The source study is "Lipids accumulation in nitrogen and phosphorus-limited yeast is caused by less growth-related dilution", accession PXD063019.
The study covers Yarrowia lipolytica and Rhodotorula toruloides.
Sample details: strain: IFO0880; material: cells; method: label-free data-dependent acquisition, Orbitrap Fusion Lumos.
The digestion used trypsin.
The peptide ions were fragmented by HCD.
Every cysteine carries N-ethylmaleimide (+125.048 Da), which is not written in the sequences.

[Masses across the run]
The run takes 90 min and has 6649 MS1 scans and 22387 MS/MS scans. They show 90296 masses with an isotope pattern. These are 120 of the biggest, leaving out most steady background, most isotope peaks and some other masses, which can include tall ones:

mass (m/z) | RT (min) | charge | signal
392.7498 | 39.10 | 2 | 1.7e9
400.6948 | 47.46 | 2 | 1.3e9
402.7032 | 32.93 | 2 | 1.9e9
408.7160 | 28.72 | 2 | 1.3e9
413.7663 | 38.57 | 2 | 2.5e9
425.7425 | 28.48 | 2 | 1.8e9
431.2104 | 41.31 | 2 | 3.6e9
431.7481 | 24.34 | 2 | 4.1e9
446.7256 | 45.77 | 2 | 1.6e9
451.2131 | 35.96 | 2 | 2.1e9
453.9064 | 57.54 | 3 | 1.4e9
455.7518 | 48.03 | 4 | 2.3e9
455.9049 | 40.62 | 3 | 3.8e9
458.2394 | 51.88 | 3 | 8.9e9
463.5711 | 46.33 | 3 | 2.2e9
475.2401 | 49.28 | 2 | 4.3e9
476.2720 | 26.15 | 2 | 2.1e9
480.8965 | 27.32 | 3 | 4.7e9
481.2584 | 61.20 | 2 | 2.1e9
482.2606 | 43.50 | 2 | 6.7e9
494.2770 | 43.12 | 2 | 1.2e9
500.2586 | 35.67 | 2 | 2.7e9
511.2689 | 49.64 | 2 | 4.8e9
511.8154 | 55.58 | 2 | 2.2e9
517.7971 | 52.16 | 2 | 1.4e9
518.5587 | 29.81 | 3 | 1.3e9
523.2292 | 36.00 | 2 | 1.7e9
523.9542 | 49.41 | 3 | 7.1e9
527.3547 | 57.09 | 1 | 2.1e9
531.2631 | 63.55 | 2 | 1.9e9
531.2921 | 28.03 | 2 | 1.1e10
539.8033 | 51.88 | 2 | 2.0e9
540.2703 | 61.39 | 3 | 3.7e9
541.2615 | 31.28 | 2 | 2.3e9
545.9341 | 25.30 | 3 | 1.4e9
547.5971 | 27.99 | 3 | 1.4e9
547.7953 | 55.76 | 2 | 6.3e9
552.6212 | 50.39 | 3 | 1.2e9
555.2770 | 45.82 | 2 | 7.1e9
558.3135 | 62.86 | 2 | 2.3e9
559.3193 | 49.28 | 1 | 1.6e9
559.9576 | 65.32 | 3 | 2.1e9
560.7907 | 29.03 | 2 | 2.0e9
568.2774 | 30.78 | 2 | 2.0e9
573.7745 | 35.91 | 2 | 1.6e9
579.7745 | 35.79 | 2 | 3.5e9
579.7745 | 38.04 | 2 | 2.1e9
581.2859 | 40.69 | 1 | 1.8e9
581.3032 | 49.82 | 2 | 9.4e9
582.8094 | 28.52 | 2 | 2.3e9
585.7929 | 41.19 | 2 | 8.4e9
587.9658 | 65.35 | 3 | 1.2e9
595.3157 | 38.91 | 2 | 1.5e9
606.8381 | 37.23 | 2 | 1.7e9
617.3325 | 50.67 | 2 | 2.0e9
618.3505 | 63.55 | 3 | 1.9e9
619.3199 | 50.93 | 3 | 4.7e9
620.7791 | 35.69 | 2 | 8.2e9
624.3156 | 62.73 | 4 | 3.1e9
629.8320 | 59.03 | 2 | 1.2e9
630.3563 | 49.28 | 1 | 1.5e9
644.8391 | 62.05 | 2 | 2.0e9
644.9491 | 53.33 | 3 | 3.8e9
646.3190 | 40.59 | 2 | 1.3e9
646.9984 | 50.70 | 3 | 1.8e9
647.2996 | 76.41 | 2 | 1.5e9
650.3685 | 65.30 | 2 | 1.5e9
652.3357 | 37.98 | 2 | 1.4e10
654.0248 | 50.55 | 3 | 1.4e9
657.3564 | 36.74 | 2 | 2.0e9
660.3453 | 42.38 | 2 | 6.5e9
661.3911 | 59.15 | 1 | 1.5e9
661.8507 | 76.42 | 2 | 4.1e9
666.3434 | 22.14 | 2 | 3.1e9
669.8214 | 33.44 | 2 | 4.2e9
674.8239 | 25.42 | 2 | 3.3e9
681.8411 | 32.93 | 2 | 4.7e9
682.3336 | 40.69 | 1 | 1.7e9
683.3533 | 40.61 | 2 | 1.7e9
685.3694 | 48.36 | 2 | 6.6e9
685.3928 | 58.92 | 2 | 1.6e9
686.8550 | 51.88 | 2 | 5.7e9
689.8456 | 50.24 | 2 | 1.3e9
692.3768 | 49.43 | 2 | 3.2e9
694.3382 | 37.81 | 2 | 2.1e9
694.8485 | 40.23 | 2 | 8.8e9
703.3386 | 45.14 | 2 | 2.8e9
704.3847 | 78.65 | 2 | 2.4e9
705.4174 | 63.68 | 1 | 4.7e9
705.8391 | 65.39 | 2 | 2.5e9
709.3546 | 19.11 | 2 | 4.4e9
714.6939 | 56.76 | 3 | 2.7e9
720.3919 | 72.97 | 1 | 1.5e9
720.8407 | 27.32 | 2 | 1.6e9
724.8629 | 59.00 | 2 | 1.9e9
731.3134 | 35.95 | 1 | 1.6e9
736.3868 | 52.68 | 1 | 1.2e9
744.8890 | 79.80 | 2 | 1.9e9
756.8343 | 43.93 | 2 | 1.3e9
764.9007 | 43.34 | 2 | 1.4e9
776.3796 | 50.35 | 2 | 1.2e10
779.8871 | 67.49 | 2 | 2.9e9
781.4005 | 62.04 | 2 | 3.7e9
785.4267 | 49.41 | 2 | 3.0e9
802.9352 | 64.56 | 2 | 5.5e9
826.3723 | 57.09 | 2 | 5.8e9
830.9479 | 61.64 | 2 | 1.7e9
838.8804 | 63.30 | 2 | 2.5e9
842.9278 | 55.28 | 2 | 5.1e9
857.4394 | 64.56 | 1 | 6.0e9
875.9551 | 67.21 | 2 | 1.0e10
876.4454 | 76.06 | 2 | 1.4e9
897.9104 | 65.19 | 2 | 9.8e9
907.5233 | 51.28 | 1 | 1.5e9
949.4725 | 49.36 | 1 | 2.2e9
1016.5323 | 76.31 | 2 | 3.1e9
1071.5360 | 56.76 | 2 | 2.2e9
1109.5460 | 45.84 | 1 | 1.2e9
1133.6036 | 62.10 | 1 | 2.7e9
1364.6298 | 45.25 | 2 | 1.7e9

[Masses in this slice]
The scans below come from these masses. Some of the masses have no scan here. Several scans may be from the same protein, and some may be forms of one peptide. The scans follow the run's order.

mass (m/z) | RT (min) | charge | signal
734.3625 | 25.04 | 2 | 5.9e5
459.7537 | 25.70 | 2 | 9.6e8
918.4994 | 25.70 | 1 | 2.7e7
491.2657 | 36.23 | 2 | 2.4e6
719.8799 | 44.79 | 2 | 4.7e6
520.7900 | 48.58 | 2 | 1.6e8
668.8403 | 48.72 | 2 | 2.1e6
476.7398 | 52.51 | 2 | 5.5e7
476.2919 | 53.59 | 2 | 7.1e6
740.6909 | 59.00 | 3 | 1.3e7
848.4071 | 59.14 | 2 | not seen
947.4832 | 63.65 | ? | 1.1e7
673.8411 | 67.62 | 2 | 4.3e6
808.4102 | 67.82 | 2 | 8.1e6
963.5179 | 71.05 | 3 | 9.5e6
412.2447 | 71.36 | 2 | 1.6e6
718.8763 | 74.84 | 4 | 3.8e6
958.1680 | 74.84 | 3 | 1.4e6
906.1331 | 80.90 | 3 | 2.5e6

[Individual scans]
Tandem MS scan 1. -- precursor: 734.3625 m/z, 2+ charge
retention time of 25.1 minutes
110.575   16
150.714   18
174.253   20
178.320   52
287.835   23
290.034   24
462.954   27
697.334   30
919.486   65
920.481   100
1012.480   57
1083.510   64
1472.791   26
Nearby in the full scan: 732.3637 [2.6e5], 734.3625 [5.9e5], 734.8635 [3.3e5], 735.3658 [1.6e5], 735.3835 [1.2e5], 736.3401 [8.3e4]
Fragment matches: 697.334 y6; 1012.480 y9 +SEV; 1083.510 y10 +A
First choice: VGEVASEVGQAHER
Confidence: 0.60
Other candidates: n/a
Source protein: Myosin-binding domain-containing protein (FGENESH: predicted gene_2.281, A0A0K3CDJ2), if the peptide is right

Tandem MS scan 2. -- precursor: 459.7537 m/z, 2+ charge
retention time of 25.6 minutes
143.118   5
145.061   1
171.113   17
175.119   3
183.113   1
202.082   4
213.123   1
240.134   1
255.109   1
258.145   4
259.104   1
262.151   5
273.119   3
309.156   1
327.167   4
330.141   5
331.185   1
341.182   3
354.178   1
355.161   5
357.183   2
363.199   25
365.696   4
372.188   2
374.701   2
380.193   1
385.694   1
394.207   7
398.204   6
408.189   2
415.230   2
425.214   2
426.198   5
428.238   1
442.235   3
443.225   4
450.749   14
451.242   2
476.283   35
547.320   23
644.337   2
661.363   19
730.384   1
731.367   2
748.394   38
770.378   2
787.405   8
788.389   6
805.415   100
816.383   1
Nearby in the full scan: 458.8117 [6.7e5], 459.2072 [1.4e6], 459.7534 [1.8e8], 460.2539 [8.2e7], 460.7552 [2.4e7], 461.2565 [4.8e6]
Fragment matches: 175.119 y1 +R; 262.151 y2 +S; 363.199 y3 +T; 476.283 y4 +L; 547.320 y5 +A; 661.363 y6 +N; 331.185 y6(2+); 748.394 y7 +S; 374.701 y7(2+); 805.415 y8 +G; 171.113 b2 +IG; 258.145 b3 +S; 372.188 b4 +N; 443.225 b5 +A; 644.337 y6-17; 730.384 y7-18; 731.367 y7-17; 365.696 y7-18(2+); 787.405 y8-18; 788.389 y8-17; 394.207 y8-18(2+); 240.134 b3-18; 354.178 b4-18; 355.161 b4-17; 425.214 b5-18; 426.198 b5-17; 143.118 a2; 415.230 a5; 450.749 p-18(2+); 451.242 p-17(2+); 145.061 int. GS; 202.082 int. SN; 255.109 int. SNA-18; 259.104 int. GSN; 273.119 int. SNA; 330.141 int. GSNA
First choice: IGSNALTSR
Confidence: 0.99
Other candidates: n/a
Source protein: glycine hydroxymethyltransferase (FGENESH: predicted gene_10.321, A0A0K3CKY5)

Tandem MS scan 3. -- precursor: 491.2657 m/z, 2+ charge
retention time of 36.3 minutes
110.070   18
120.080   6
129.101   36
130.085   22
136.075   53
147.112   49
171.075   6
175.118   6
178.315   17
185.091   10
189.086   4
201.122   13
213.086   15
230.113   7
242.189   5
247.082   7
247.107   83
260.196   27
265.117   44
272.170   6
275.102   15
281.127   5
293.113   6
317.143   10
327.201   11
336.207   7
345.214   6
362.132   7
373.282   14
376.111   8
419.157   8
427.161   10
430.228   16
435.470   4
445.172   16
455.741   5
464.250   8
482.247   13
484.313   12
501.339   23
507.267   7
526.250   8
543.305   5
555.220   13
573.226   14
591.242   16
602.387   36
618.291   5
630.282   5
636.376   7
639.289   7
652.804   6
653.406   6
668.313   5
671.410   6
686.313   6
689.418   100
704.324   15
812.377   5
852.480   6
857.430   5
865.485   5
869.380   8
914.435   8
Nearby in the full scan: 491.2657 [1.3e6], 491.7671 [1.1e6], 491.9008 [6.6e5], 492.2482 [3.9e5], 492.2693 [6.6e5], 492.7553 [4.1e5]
Fragment matches: 147.112 y1 +K; 260.196 y2 +I; 373.282 y3 +I; 501.339 y4 +Q; 602.387 y5 +T; 689.418 y6 +S; 345.214 y6(2+); 852.480 y7 +Y; 293.113 b2 +EY; 129.101 y1-18; 130.085 y1-17; 484.313 y4-17; 671.410 y6-18; 336.207 y6-18(2+); 275.102 b2-18; 362.132 b3-18; 591.242 b5-18; 704.324 b6-18; 265.117 a2; 171.075 int. ST-18; 189.086 int. ST; 230.113 int. TQ; 317.143 int. STQ; 430.228 int. STQI; 136.075 imm(Y)
First choice: EYSTQIIK
Confidence: 0.99
Other candidates: n/a
Source protein: glycine hydroxymethyltransferase (FGENESH: predicted gene_10.321, A0A0K3CKY5)

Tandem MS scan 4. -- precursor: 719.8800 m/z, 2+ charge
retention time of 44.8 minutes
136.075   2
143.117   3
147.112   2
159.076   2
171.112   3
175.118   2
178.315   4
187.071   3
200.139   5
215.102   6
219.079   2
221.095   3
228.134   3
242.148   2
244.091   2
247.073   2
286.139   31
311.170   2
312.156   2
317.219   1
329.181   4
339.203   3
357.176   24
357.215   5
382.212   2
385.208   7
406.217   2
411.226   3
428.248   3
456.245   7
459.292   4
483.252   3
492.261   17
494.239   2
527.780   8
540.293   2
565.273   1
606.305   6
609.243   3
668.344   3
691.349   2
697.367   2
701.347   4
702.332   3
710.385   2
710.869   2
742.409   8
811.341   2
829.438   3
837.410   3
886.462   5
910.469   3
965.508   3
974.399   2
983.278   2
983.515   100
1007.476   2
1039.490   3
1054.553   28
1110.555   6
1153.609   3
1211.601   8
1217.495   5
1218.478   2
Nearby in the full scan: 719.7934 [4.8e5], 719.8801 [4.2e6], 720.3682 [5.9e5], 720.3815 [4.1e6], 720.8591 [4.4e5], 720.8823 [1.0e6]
Fragment matches: 147.112 y1 +K; 317.219 y3 +GL; 459.292 y5 +AA; 742.409 y8 +PAD; 829.438 y9 +S; 886.462 y10 +G; 983.515 y11 +P; 492.261 y11(2+); 1054.553 y12 +A; 527.780 y12(2+); 215.102 b2 +VD; 286.139 b3 +A; 385.208 b4 +V; 456.245 b5 +A; 406.217 y9-18(2+); 965.508 y11-18; 483.252 y11-18(2+); 357.215 a4; 428.248 a5; 710.869 p-18(2+); 143.117 int. AV-28; 159.076 int. DA-28; 171.112 int. AV; 187.071 int. DA; 242.148 int. AVA; 339.203 int. AVAP; 357.176 int. DAVA
First choice: VDAVAPGSPADAAGLK
Confidence: 0.99
Other candidates: n/a
Source protein: a variant or close relative of BY PROTMAP: gi|472586809|gb|EMS24328.1| 26S proteasome non-atpase regulatory subunit 9 [Rhodosporidium toruloides NP11] gi|647398222|emb|CDR41918.1| RHTO0S06e07800g1_1 [Rhodosporidium toruloides] (FGENESH: predicted gene_3.492, A0A0K3CCA0)

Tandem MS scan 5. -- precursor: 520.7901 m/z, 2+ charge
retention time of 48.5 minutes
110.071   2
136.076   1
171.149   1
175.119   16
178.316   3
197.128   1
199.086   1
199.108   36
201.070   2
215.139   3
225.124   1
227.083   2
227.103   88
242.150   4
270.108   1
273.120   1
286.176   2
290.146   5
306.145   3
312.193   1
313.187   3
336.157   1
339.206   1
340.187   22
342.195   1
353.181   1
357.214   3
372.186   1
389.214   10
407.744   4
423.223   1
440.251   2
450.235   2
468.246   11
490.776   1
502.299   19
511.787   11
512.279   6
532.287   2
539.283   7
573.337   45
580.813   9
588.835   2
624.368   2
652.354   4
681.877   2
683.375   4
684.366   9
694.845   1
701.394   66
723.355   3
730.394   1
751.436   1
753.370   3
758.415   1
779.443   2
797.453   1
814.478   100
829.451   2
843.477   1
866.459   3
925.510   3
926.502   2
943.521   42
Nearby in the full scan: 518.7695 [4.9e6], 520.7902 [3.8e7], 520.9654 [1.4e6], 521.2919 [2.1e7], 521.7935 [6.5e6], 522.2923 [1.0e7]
Fragment matches: 175.119 y1 +R; 290.146 y2 +D; 389.214 y3 +V; 502.299 y4 +L; 573.337 y5 +A; 701.394 y6 +Q; 814.478 y7 +I; 407.744 y7(2+); 943.521 y8 +E; 227.103 b2 +PE; 340.187 b3 +I; 468.246 b4 +Q; 539.283 b5 +A; 751.436 b7 +LV; 866.459 b8 +D; 273.120 y2-17; 372.186 y3-17; 684.366 y6-17; 342.195 y6-18(2+); 797.453 y7-17; 925.510 y8-18; 926.502 y8-17; 450.235 b4-18; 199.108 a2; 312.193 a3; 440.251 a4; 511.787 p-18(2+); 512.279 p-17(2+); 242.150 int. IQ; 313.187 int. IQA
First choice: PEIQALVDR
Confidence: 0.99
Other candidates: n/a
Source protein: glycine hydroxymethyltransferase (FGENESH: predicted gene_10.321, A0A0K3CKY5)

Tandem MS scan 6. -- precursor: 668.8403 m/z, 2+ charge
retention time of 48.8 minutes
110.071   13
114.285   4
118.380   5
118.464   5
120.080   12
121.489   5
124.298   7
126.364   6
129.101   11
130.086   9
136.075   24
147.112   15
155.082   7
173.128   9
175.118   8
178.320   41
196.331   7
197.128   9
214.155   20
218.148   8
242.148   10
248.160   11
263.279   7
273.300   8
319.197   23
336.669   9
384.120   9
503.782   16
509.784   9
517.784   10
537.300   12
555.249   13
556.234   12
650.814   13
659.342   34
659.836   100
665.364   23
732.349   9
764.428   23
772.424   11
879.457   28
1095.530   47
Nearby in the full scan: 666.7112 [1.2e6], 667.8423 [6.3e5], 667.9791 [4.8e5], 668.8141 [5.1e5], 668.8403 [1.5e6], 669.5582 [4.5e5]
Fragment matches: 147.112 y1 +K; 248.160 y2 +T; 319.197 y3 +A; 537.300 y5 +AF; 665.364 y6 +Q; 764.428 y7 +V; 879.457 y8 +D; 1095.530 y10 +SE; 242.148 b2 +QL; 129.101 y1-18; 130.086 y1-17; 214.155 a2; 659.836 p-18(2+); 120.080 imm(F)
First choice: QLSEDVQAFATK
Confidence: 0.99
Other candidates: n/a
Source protein: glycine hydroxymethyltransferase (FGENESH: predicted gene_10.321, A0A0K3CKY5)

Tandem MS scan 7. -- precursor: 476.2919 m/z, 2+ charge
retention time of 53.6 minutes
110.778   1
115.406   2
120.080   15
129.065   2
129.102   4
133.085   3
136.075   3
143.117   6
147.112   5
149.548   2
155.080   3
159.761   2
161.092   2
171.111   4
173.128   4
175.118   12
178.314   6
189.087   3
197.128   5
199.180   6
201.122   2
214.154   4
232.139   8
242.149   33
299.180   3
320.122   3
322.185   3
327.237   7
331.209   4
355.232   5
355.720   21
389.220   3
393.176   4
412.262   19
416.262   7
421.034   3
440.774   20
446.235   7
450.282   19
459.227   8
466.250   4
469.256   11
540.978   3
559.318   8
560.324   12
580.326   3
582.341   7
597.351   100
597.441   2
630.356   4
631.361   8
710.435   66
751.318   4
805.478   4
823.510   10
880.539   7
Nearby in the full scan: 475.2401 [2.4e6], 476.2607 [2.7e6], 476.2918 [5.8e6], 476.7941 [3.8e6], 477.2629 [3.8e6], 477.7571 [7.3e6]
Fragment matches: 147.112 y1 +K; 450.282 y3 +FR; 597.351 y4 +F; 299.180 y4(2+); 710.435 y5 +I; 355.720 y5(2+); 823.510 y6 +L; 412.262 y6(2+); 880.539 y7 +G; 440.774 y7(2+); 129.065 b2 +AG; 242.149 b3 +L; 355.232 b4 +I; 805.478 b7 +FFR; 129.102 y1-18; 580.326 y4-17; 631.361 b6-18; 214.154 a3; 327.237 a4; 143.117 int. GL-28; 171.111 int. GL; 120.080 imm(F)
First choice: AGLIFFRK
Confidence: 0.99
Other candidates: n/a
Source protein: glycine hydroxymethyltransferase (FGENESH: predicted gene_10.321, A0A0K3CKY5)
Probable co-eluting peptide: GDFAIDVGR/2 at m/z 475.24, with 175.118 y1; 232.139 y2; 320.122 b3; 331.209 y3; 446.235 y4; 559.318 y5; 630.356 y6

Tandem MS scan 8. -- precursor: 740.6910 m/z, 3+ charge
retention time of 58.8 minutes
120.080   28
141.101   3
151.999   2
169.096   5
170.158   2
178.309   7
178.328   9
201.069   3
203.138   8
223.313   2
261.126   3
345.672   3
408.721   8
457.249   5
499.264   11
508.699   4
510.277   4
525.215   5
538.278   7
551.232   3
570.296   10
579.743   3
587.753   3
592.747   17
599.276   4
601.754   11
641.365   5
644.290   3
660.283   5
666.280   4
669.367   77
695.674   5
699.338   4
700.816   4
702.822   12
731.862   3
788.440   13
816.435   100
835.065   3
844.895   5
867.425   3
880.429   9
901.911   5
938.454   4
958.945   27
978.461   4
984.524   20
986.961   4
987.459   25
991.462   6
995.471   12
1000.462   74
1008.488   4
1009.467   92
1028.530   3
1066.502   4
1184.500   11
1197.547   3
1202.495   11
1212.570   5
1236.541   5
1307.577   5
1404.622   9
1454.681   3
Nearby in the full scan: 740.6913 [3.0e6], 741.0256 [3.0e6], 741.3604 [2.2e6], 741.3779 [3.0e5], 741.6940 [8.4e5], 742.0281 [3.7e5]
Fragment matches: 203.138 y2 +IA; 880.429 y9; 1008.488 y10 +Q; 1236.541 y11 +C; 1307.577 y12 +A; 1404.622 y13 +P; 702.822 y13(2+); 499.264 b4; 570.296 b5 +A; 669.367 b6 +V; 816.435 b7 +F; 408.721 b7(2+); 457.249 b8(2+) +P; 984.524 b9 +A; 1212.570 b10 +C; 699.338 b12(2+) +QG; 1454.681 b13 +G; 844.895 b15(2+) +PH; 901.911 b16(2+) +N; 958.945 b17(2+) +N; 1009.467 b18(2+) +T; 991.462 y10-17; 1000.462 b18-18(2+); 788.440 a7; 141.101 int. PA-28; 169.096 int. PA; 525.215 int. PACQ; 120.080 imm(F)
First choice: RINDAVFPACQGGPHNNTIA
Confidence: 0.99
Other candidates: n/a
Source protein: glycine hydroxymethyltransferase (FGENESH: predicted gene_10.321, A0A0K3CKY5)

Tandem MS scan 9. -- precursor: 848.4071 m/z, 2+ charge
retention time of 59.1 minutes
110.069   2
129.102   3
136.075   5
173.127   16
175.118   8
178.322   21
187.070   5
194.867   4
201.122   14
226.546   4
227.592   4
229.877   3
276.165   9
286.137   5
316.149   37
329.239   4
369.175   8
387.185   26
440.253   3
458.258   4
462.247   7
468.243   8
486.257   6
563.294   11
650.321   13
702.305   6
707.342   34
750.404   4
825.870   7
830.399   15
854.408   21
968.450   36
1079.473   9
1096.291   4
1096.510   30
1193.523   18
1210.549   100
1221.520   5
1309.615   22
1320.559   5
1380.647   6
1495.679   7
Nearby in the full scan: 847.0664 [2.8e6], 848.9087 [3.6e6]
Fragment matches: 175.118 y1 +R; 276.165 y2 +T; 462.247 y3 +W; 563.294 y4 +T; 650.321 y5 +S; 707.342 y6 +G; 854.408 y7 +F; 968.450 y8 +N; 1096.510 y9 +Q; 1210.549 y10 +N; 1309.615 y11 +V; 1380.647 y12 +A; 1495.679 y13 +D; 201.122 b2 +SL; 316.149 b3 +D; 387.185 b4 +A; 486.257 b5 +V; 1079.473 y9-17; 1193.523 y10-17; 369.175 b4-18; 468.243 b5-18; 173.127 a2; 458.258 a5; 187.070 int. DA; 286.137 int. DAV
First choice: SLDAVNQNFGSTWTR
Confidence: 0.99
Other candidates: n/a
Source protein: Short-chain dehydrogenase/reductase SDR family protein (FGENESH: predicted gene_8.195, A0A0K3CFI6)

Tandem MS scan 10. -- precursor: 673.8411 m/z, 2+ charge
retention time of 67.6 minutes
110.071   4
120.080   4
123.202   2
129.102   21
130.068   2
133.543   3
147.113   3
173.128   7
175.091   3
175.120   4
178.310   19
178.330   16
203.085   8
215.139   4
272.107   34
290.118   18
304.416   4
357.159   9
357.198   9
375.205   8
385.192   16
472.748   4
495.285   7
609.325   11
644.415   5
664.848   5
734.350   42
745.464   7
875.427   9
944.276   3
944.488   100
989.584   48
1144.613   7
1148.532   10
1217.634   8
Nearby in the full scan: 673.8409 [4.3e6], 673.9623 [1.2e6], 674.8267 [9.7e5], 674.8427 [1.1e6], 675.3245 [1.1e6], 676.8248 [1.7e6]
Fragment matches: 147.113 y1 +K; 734.350 y6; 944.488 y8 +PI; 472.748 y8(2+); 1144.613 y10 +SI; 203.085 b2 +MA; 290.118 b3 +S; 129.102 y1-18; 272.107 b3-18; 385.192 b4-18; 175.091 a2; 120.080 imm(F)
First choice: MASIPIPNDFNK
Confidence: 0.90
Other candidates: n/a
Source protein: glycine hydroxymethyltransferase (FGENESH: predicted gene_10.321, A0A0K3CKY5)

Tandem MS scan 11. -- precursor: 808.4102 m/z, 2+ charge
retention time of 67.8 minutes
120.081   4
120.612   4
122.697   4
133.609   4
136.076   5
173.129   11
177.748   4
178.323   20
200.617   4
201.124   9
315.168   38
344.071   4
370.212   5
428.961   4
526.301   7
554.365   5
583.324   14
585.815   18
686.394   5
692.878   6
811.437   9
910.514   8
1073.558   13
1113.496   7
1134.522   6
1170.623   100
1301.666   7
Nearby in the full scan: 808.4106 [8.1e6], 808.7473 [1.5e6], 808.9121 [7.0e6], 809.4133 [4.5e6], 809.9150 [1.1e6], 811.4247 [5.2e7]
Fragment matches: 526.301 y5; 583.324 y6 +G; 811.437 y8 +DI; 910.514 y9 +V; 1073.558 y10 +Y; 1170.623 y11 +P; 585.815 y11(2+); 1301.666 y12 +M; 201.124 b2 +SL; 315.168 b3 +N; 173.129 a2; 136.076 imm(Y)
First choice: SLNMPYVDIGPGPQK
Confidence: 0.99
Other candidates: n/a
Source protein: BY PROTMAP: gi|472582353|gb|EMS20045.1| calcofluor white hypersensitive protein [Rhodosporidium toruloides NP11] gi|647400258|emb|CDR45558.1| RHTO0S11e01970g1_1 [Rhodosporidium toruloides] (FGENESH: predicted gene_3.70, A0A0K3CA62)

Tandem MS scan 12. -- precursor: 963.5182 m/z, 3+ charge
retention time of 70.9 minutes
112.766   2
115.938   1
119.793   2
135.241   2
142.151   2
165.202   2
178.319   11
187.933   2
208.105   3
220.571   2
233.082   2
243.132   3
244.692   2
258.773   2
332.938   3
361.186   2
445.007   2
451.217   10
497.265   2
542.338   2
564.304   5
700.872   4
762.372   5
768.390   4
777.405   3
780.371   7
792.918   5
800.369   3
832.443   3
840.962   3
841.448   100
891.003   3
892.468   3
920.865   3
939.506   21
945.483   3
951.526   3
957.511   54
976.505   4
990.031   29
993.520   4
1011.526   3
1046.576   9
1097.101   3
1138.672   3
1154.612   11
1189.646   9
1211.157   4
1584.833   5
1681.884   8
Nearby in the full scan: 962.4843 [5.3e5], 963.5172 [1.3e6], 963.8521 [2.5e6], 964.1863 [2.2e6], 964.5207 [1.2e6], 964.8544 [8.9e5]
Fragment matches: 700.872 y13(2+); 1584.833 y15 +PS; 792.918 y15(2+); 1681.884 y16 +P; 841.448 y16(2+); 939.506 y18(2+) +PV; 990.031 y19(2+) +T; 1046.576 y20(2+) +I; 1097.101 y21(2+) +T; 1154.612 y22(2+) +D; 1211.157 y23(2+) +L; 1011.526 b9; 832.443 y16-18(2+); 208.105 b2-18; 451.217 b4-17; 564.304 b5-17; 780.371 b7-17; 892.468 b8-18; 993.520 b9-18; 1189.646 b11-18; 957.511 p-18(3+); 243.132 int. IE
First choice: QPIELDTITPVPPSPAYSRPSTPPSLK
Confidence: 0.90
Other candidates: n/a
Source protein: BY PROTMAP: gi|647402688|emb|CDR48903.1| RHTO0S21e01354g1_1 [Rhodosporidium toruloides] (FGENESH: predicted gene_9.59, A0A0K3CJM0)

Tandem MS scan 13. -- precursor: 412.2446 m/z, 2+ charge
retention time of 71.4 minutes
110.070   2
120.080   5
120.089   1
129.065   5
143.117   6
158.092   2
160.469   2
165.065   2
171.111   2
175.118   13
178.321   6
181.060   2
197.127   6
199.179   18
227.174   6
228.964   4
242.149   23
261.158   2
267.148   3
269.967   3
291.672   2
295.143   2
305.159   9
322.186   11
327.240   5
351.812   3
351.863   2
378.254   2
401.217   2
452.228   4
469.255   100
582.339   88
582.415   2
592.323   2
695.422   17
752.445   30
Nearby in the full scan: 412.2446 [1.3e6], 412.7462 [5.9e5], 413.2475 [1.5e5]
Against scan 7, this peptide measures about 128.09 Da lighter. Shared peaks include that scan's b2 and b3. Moved by the same mass, divided by the ion's charge: scan 7's y3 to 322.186 (y2 here), y4 to 469.255 (y3 here), y5 to 582.339 (y4 here), y5(2+) to 291.672 (y4(2+) here), y6 to 695.422 (y5 here).
Fragment matches: 175.118 y1 +R; 322.186 y2 +F; 469.255 y3 +F; 582.339 y4 +I; 291.672 y4(2+); 695.422 y5 +L; 752.445 y6 +G; 129.065 b2 +AG; 242.149 b3 +L; 158.092 y1-17; 305.159 y2-17; 452.228 y3-17; 143.117 int. GL-28; 171.111 int. GL; 199.179 int. LI-28; 227.174 int. LI; 261.158 int. IF; 267.148 int. FF-28; 295.143 int. FF; 120.080 imm(F)
First choice: AGLIFFR
Confidence: 0.99
Other candidates: n/a
Source protein: glycine hydroxymethyltransferase (FGENESH: predicted gene_10.321, A0A0K3CKY5)

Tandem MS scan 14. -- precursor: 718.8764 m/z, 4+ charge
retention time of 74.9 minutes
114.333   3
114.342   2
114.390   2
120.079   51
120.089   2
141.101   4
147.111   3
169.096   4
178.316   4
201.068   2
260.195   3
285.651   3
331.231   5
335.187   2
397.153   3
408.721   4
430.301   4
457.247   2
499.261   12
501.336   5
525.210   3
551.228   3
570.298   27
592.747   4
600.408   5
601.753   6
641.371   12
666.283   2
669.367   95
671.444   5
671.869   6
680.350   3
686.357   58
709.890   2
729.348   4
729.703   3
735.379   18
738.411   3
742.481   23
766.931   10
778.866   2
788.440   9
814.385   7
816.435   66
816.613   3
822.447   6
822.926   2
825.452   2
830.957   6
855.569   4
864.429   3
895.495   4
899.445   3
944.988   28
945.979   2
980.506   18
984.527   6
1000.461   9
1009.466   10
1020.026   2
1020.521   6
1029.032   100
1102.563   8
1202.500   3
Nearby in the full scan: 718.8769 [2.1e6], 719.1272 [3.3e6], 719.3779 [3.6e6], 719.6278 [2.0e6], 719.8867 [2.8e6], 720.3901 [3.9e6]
Relative to scan 8, this peptide measures about 652.43 Da heavier. Shared peaks include that scan's b4, b5, b6, b7, b7(2+), b8(2+), b9 and b18(2+). Moved by the same mass, divided by the ion's charge: that scan's y2 to 855.569 (y9 here), y13(2+) to 1029.032 (y20(2+) here).
Fragment matches: 147.111 y1 +K; 260.195 y2 +L; 331.231 y3 +A; 430.301 y4 +V; 501.336 y5 +A; 600.408 y6 +V; 671.444 y7 +A; 742.481 y8 +A; 855.569 y9 +I; 738.411 y15(2+); 766.931 y16(2+) +G; 830.957 y17(2+) +Q; 944.988 y18(2+) +C; 980.506 y19(2+) +A; 1029.032 y20(2+) +P; 686.357 y20(3+); 1102.563 y21(2+) +F; 735.379 y21(3+); 499.261 b4; 570.298 b5 +A; 285.651 b5(2+); 669.367 b6 +V; 335.187 b6(2+); 816.435 b7 +F; 408.721 b7(2+); 457.247 b8(2+) +P; 984.527 b9 +A; 1009.466 b18(2+); 822.447 y17-17(2+); 1020.026 y20-18(2+); 1020.521 y20-17(2+); 1000.461 b18-18(2+); 641.371 a6; 788.440 a7; 141.101 int. PA-28; 169.096 int. PA; 397.153 int. PAC; 525.210 int. PACQ; 120.079 imm(F)
First choice: RINDAVFPACQGGPHNNTIAAVAVALK
Confidence: 0.99
Other candidates: n/a
Source protein: glycine hydroxymethyltransferase (FGENESH: predicted gene_10.321, A0A0K3CKY5)

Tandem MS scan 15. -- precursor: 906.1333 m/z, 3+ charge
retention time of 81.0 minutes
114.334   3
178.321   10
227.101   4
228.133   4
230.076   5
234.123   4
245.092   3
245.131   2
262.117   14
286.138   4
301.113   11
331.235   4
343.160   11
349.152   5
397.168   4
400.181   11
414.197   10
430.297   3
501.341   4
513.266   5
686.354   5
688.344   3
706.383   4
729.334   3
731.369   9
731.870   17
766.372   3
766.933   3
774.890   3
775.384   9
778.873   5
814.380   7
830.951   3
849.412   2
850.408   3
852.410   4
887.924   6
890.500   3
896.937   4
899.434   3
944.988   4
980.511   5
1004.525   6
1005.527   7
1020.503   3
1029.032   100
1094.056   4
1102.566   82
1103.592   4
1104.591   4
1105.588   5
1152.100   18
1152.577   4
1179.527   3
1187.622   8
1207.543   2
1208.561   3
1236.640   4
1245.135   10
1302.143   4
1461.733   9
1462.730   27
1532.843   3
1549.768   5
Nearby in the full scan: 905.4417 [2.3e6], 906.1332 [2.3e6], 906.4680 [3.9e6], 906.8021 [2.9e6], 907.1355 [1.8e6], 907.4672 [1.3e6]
Against scan 14, the neutral mass is about 156.10 Da lighter. The peaks in common include that scan's y4, y5, y16(2+), y17(2+), y18(2+), y19(2+), y20(2+) and y21(2+). Shifted by that mass: that scan's b4 to 343.160 (b3 here), b5 to 414.197 (b4 here), b6 to 513.266 (b5 here).
Fragment matches: 331.235 y3 +ALK; 430.297 y4 +V; 501.341 y5 +A; 1532.843 y16; 766.933 y16(2+); 830.951 y17(2+) +Q; 944.988 y18(2+) +C; 980.511 y19(2+) +A; 1029.032 y20(2+) +P; 1102.566 y21(2+) +F; 1152.100 y22(2+) +V; 1187.622 y23(2+) +A; 1245.135 y24(2+) +D; 1302.143 y25(2+) +N; 228.133 b2 +IN; 343.160 b3 +D; 414.197 b4 +A; 513.266 b5 +V; 1020.503 y20-17(2+); 1094.056 y21-17(2+); 1236.640 y24-17(2+); 397.168 b4-17; 230.076 int. ND; 245.131 int. FP; 286.138 int. DAV; 301.113 int. NDA; 400.181 int. NDAV
First choice: INDAVFPACQGGPHNNTIAAVAVALK
Confidence: 0.99
Other candidates: n/a
Source protein: glycine hydroxymethyltransferase (FGENESH: predicted gene_10.321, A0A0K3CKY5)

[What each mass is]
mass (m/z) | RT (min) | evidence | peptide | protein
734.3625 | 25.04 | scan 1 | VGEVASEVGQAHER (uncertain) | Myosin-binding domain-containing protein (A0A0K3CDJ2), if the peptide is right
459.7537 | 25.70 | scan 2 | IGSNALTSR | glycine hydroxymethyltransferase (A0A0K3CKY5)
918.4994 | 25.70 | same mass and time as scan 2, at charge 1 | IGSNALTSR | glycine hydroxymethyltransferase (A0A0K3CKY5)
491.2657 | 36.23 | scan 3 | EYSTQIIK | glycine hydroxymethyltransferase (A0A0K3CKY5)
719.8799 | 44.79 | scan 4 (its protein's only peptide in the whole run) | VDAVAPGSPADAAGLK | a variant or close relative of BY PROTMAP: gi|472586809|gb|EMS24328.1| 26S proteasome non-atpase regulatory subunit 9 [Rhodosporidium toruloides NP11] gi|647398222|emb|CDR41918.1| RHTO0S06e07800g1_1 [Rhodosporidium toruloides] (A0A0K3CCA0) (rests on one peptide)
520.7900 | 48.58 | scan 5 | PEIQALVDR | glycine hydroxymethyltransferase (A0A0K3CKY5)
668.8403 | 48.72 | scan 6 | QLSEDVQAFATK | glycine hydroxymethyltransferase (A0A0K3CKY5)
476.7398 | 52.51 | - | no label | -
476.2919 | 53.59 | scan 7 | AGLIFFRK | glycine hydroxymethyltransferase (A0A0K3CKY5)
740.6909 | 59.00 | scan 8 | RINDAVFPACQGGPHNNTIA | glycine hydroxymethyltransferase (A0A0K3CKY5)
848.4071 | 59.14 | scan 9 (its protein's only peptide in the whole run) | SLDAVNQNFGSTWTR | Short-chain dehydrogenase/reductase SDR family protein (A0A0K3CFI6) (rests on one peptide)
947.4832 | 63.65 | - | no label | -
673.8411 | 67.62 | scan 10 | MASIPIPNDFNK | glycine hydroxymethyltransferase (A0A0K3CKY5)
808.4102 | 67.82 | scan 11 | SLNMPYVDIGPGPQK | BY PROTMAP: gi|472582353|gb|EMS20045.1| calcofluor white hypersensitive protein [Rhodosporidium toruloides NP11] gi|647400258|emb|CDR45558.1| RHTO0S11e01970g1_1 [Rhodosporidium toruloides] (A0A0K3CA62)
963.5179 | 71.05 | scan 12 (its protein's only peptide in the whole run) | QPIELDTITPVPPSPAYSRPSTPPSLK | BY PROTMAP: gi|647402688|emb|CDR48903.1| RHTO0S21e01354g1_1 [Rhodosporidium toruloides] (A0A0K3CJM0) (rests on one peptide)
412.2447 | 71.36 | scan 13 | AGLIFFR | glycine hydroxymethyltransferase (A0A0K3CKY5)
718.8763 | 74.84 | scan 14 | RINDAVFPACQGGPHNNTIAAVAVALK | glycine hydroxymethyltransferase (A0A0K3CKY5)
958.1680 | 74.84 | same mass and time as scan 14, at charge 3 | RINDAVFPACQGGPHNNTIAAVAVALK | glycine hydroxymethyltransferase (A0A0K3CKY5)
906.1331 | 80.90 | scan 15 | INDAVFPACQGGPHNNTIAAVAVALK | glycine hydroxymethyltransferase (A0A0K3CKY5)

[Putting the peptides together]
- Scans 2, 3, 5, 6, 7, 8, 10, 13, 14 and 15: 10 peptides of glycine hydroxymethyltransferase (FGENESH: predicted gene_10.321, A0A0K3CKY5). These scans cover residues 1-12, 23-31, 256-263, 272-298, 307-314, 384-392 and 444-455 of its 471 residues.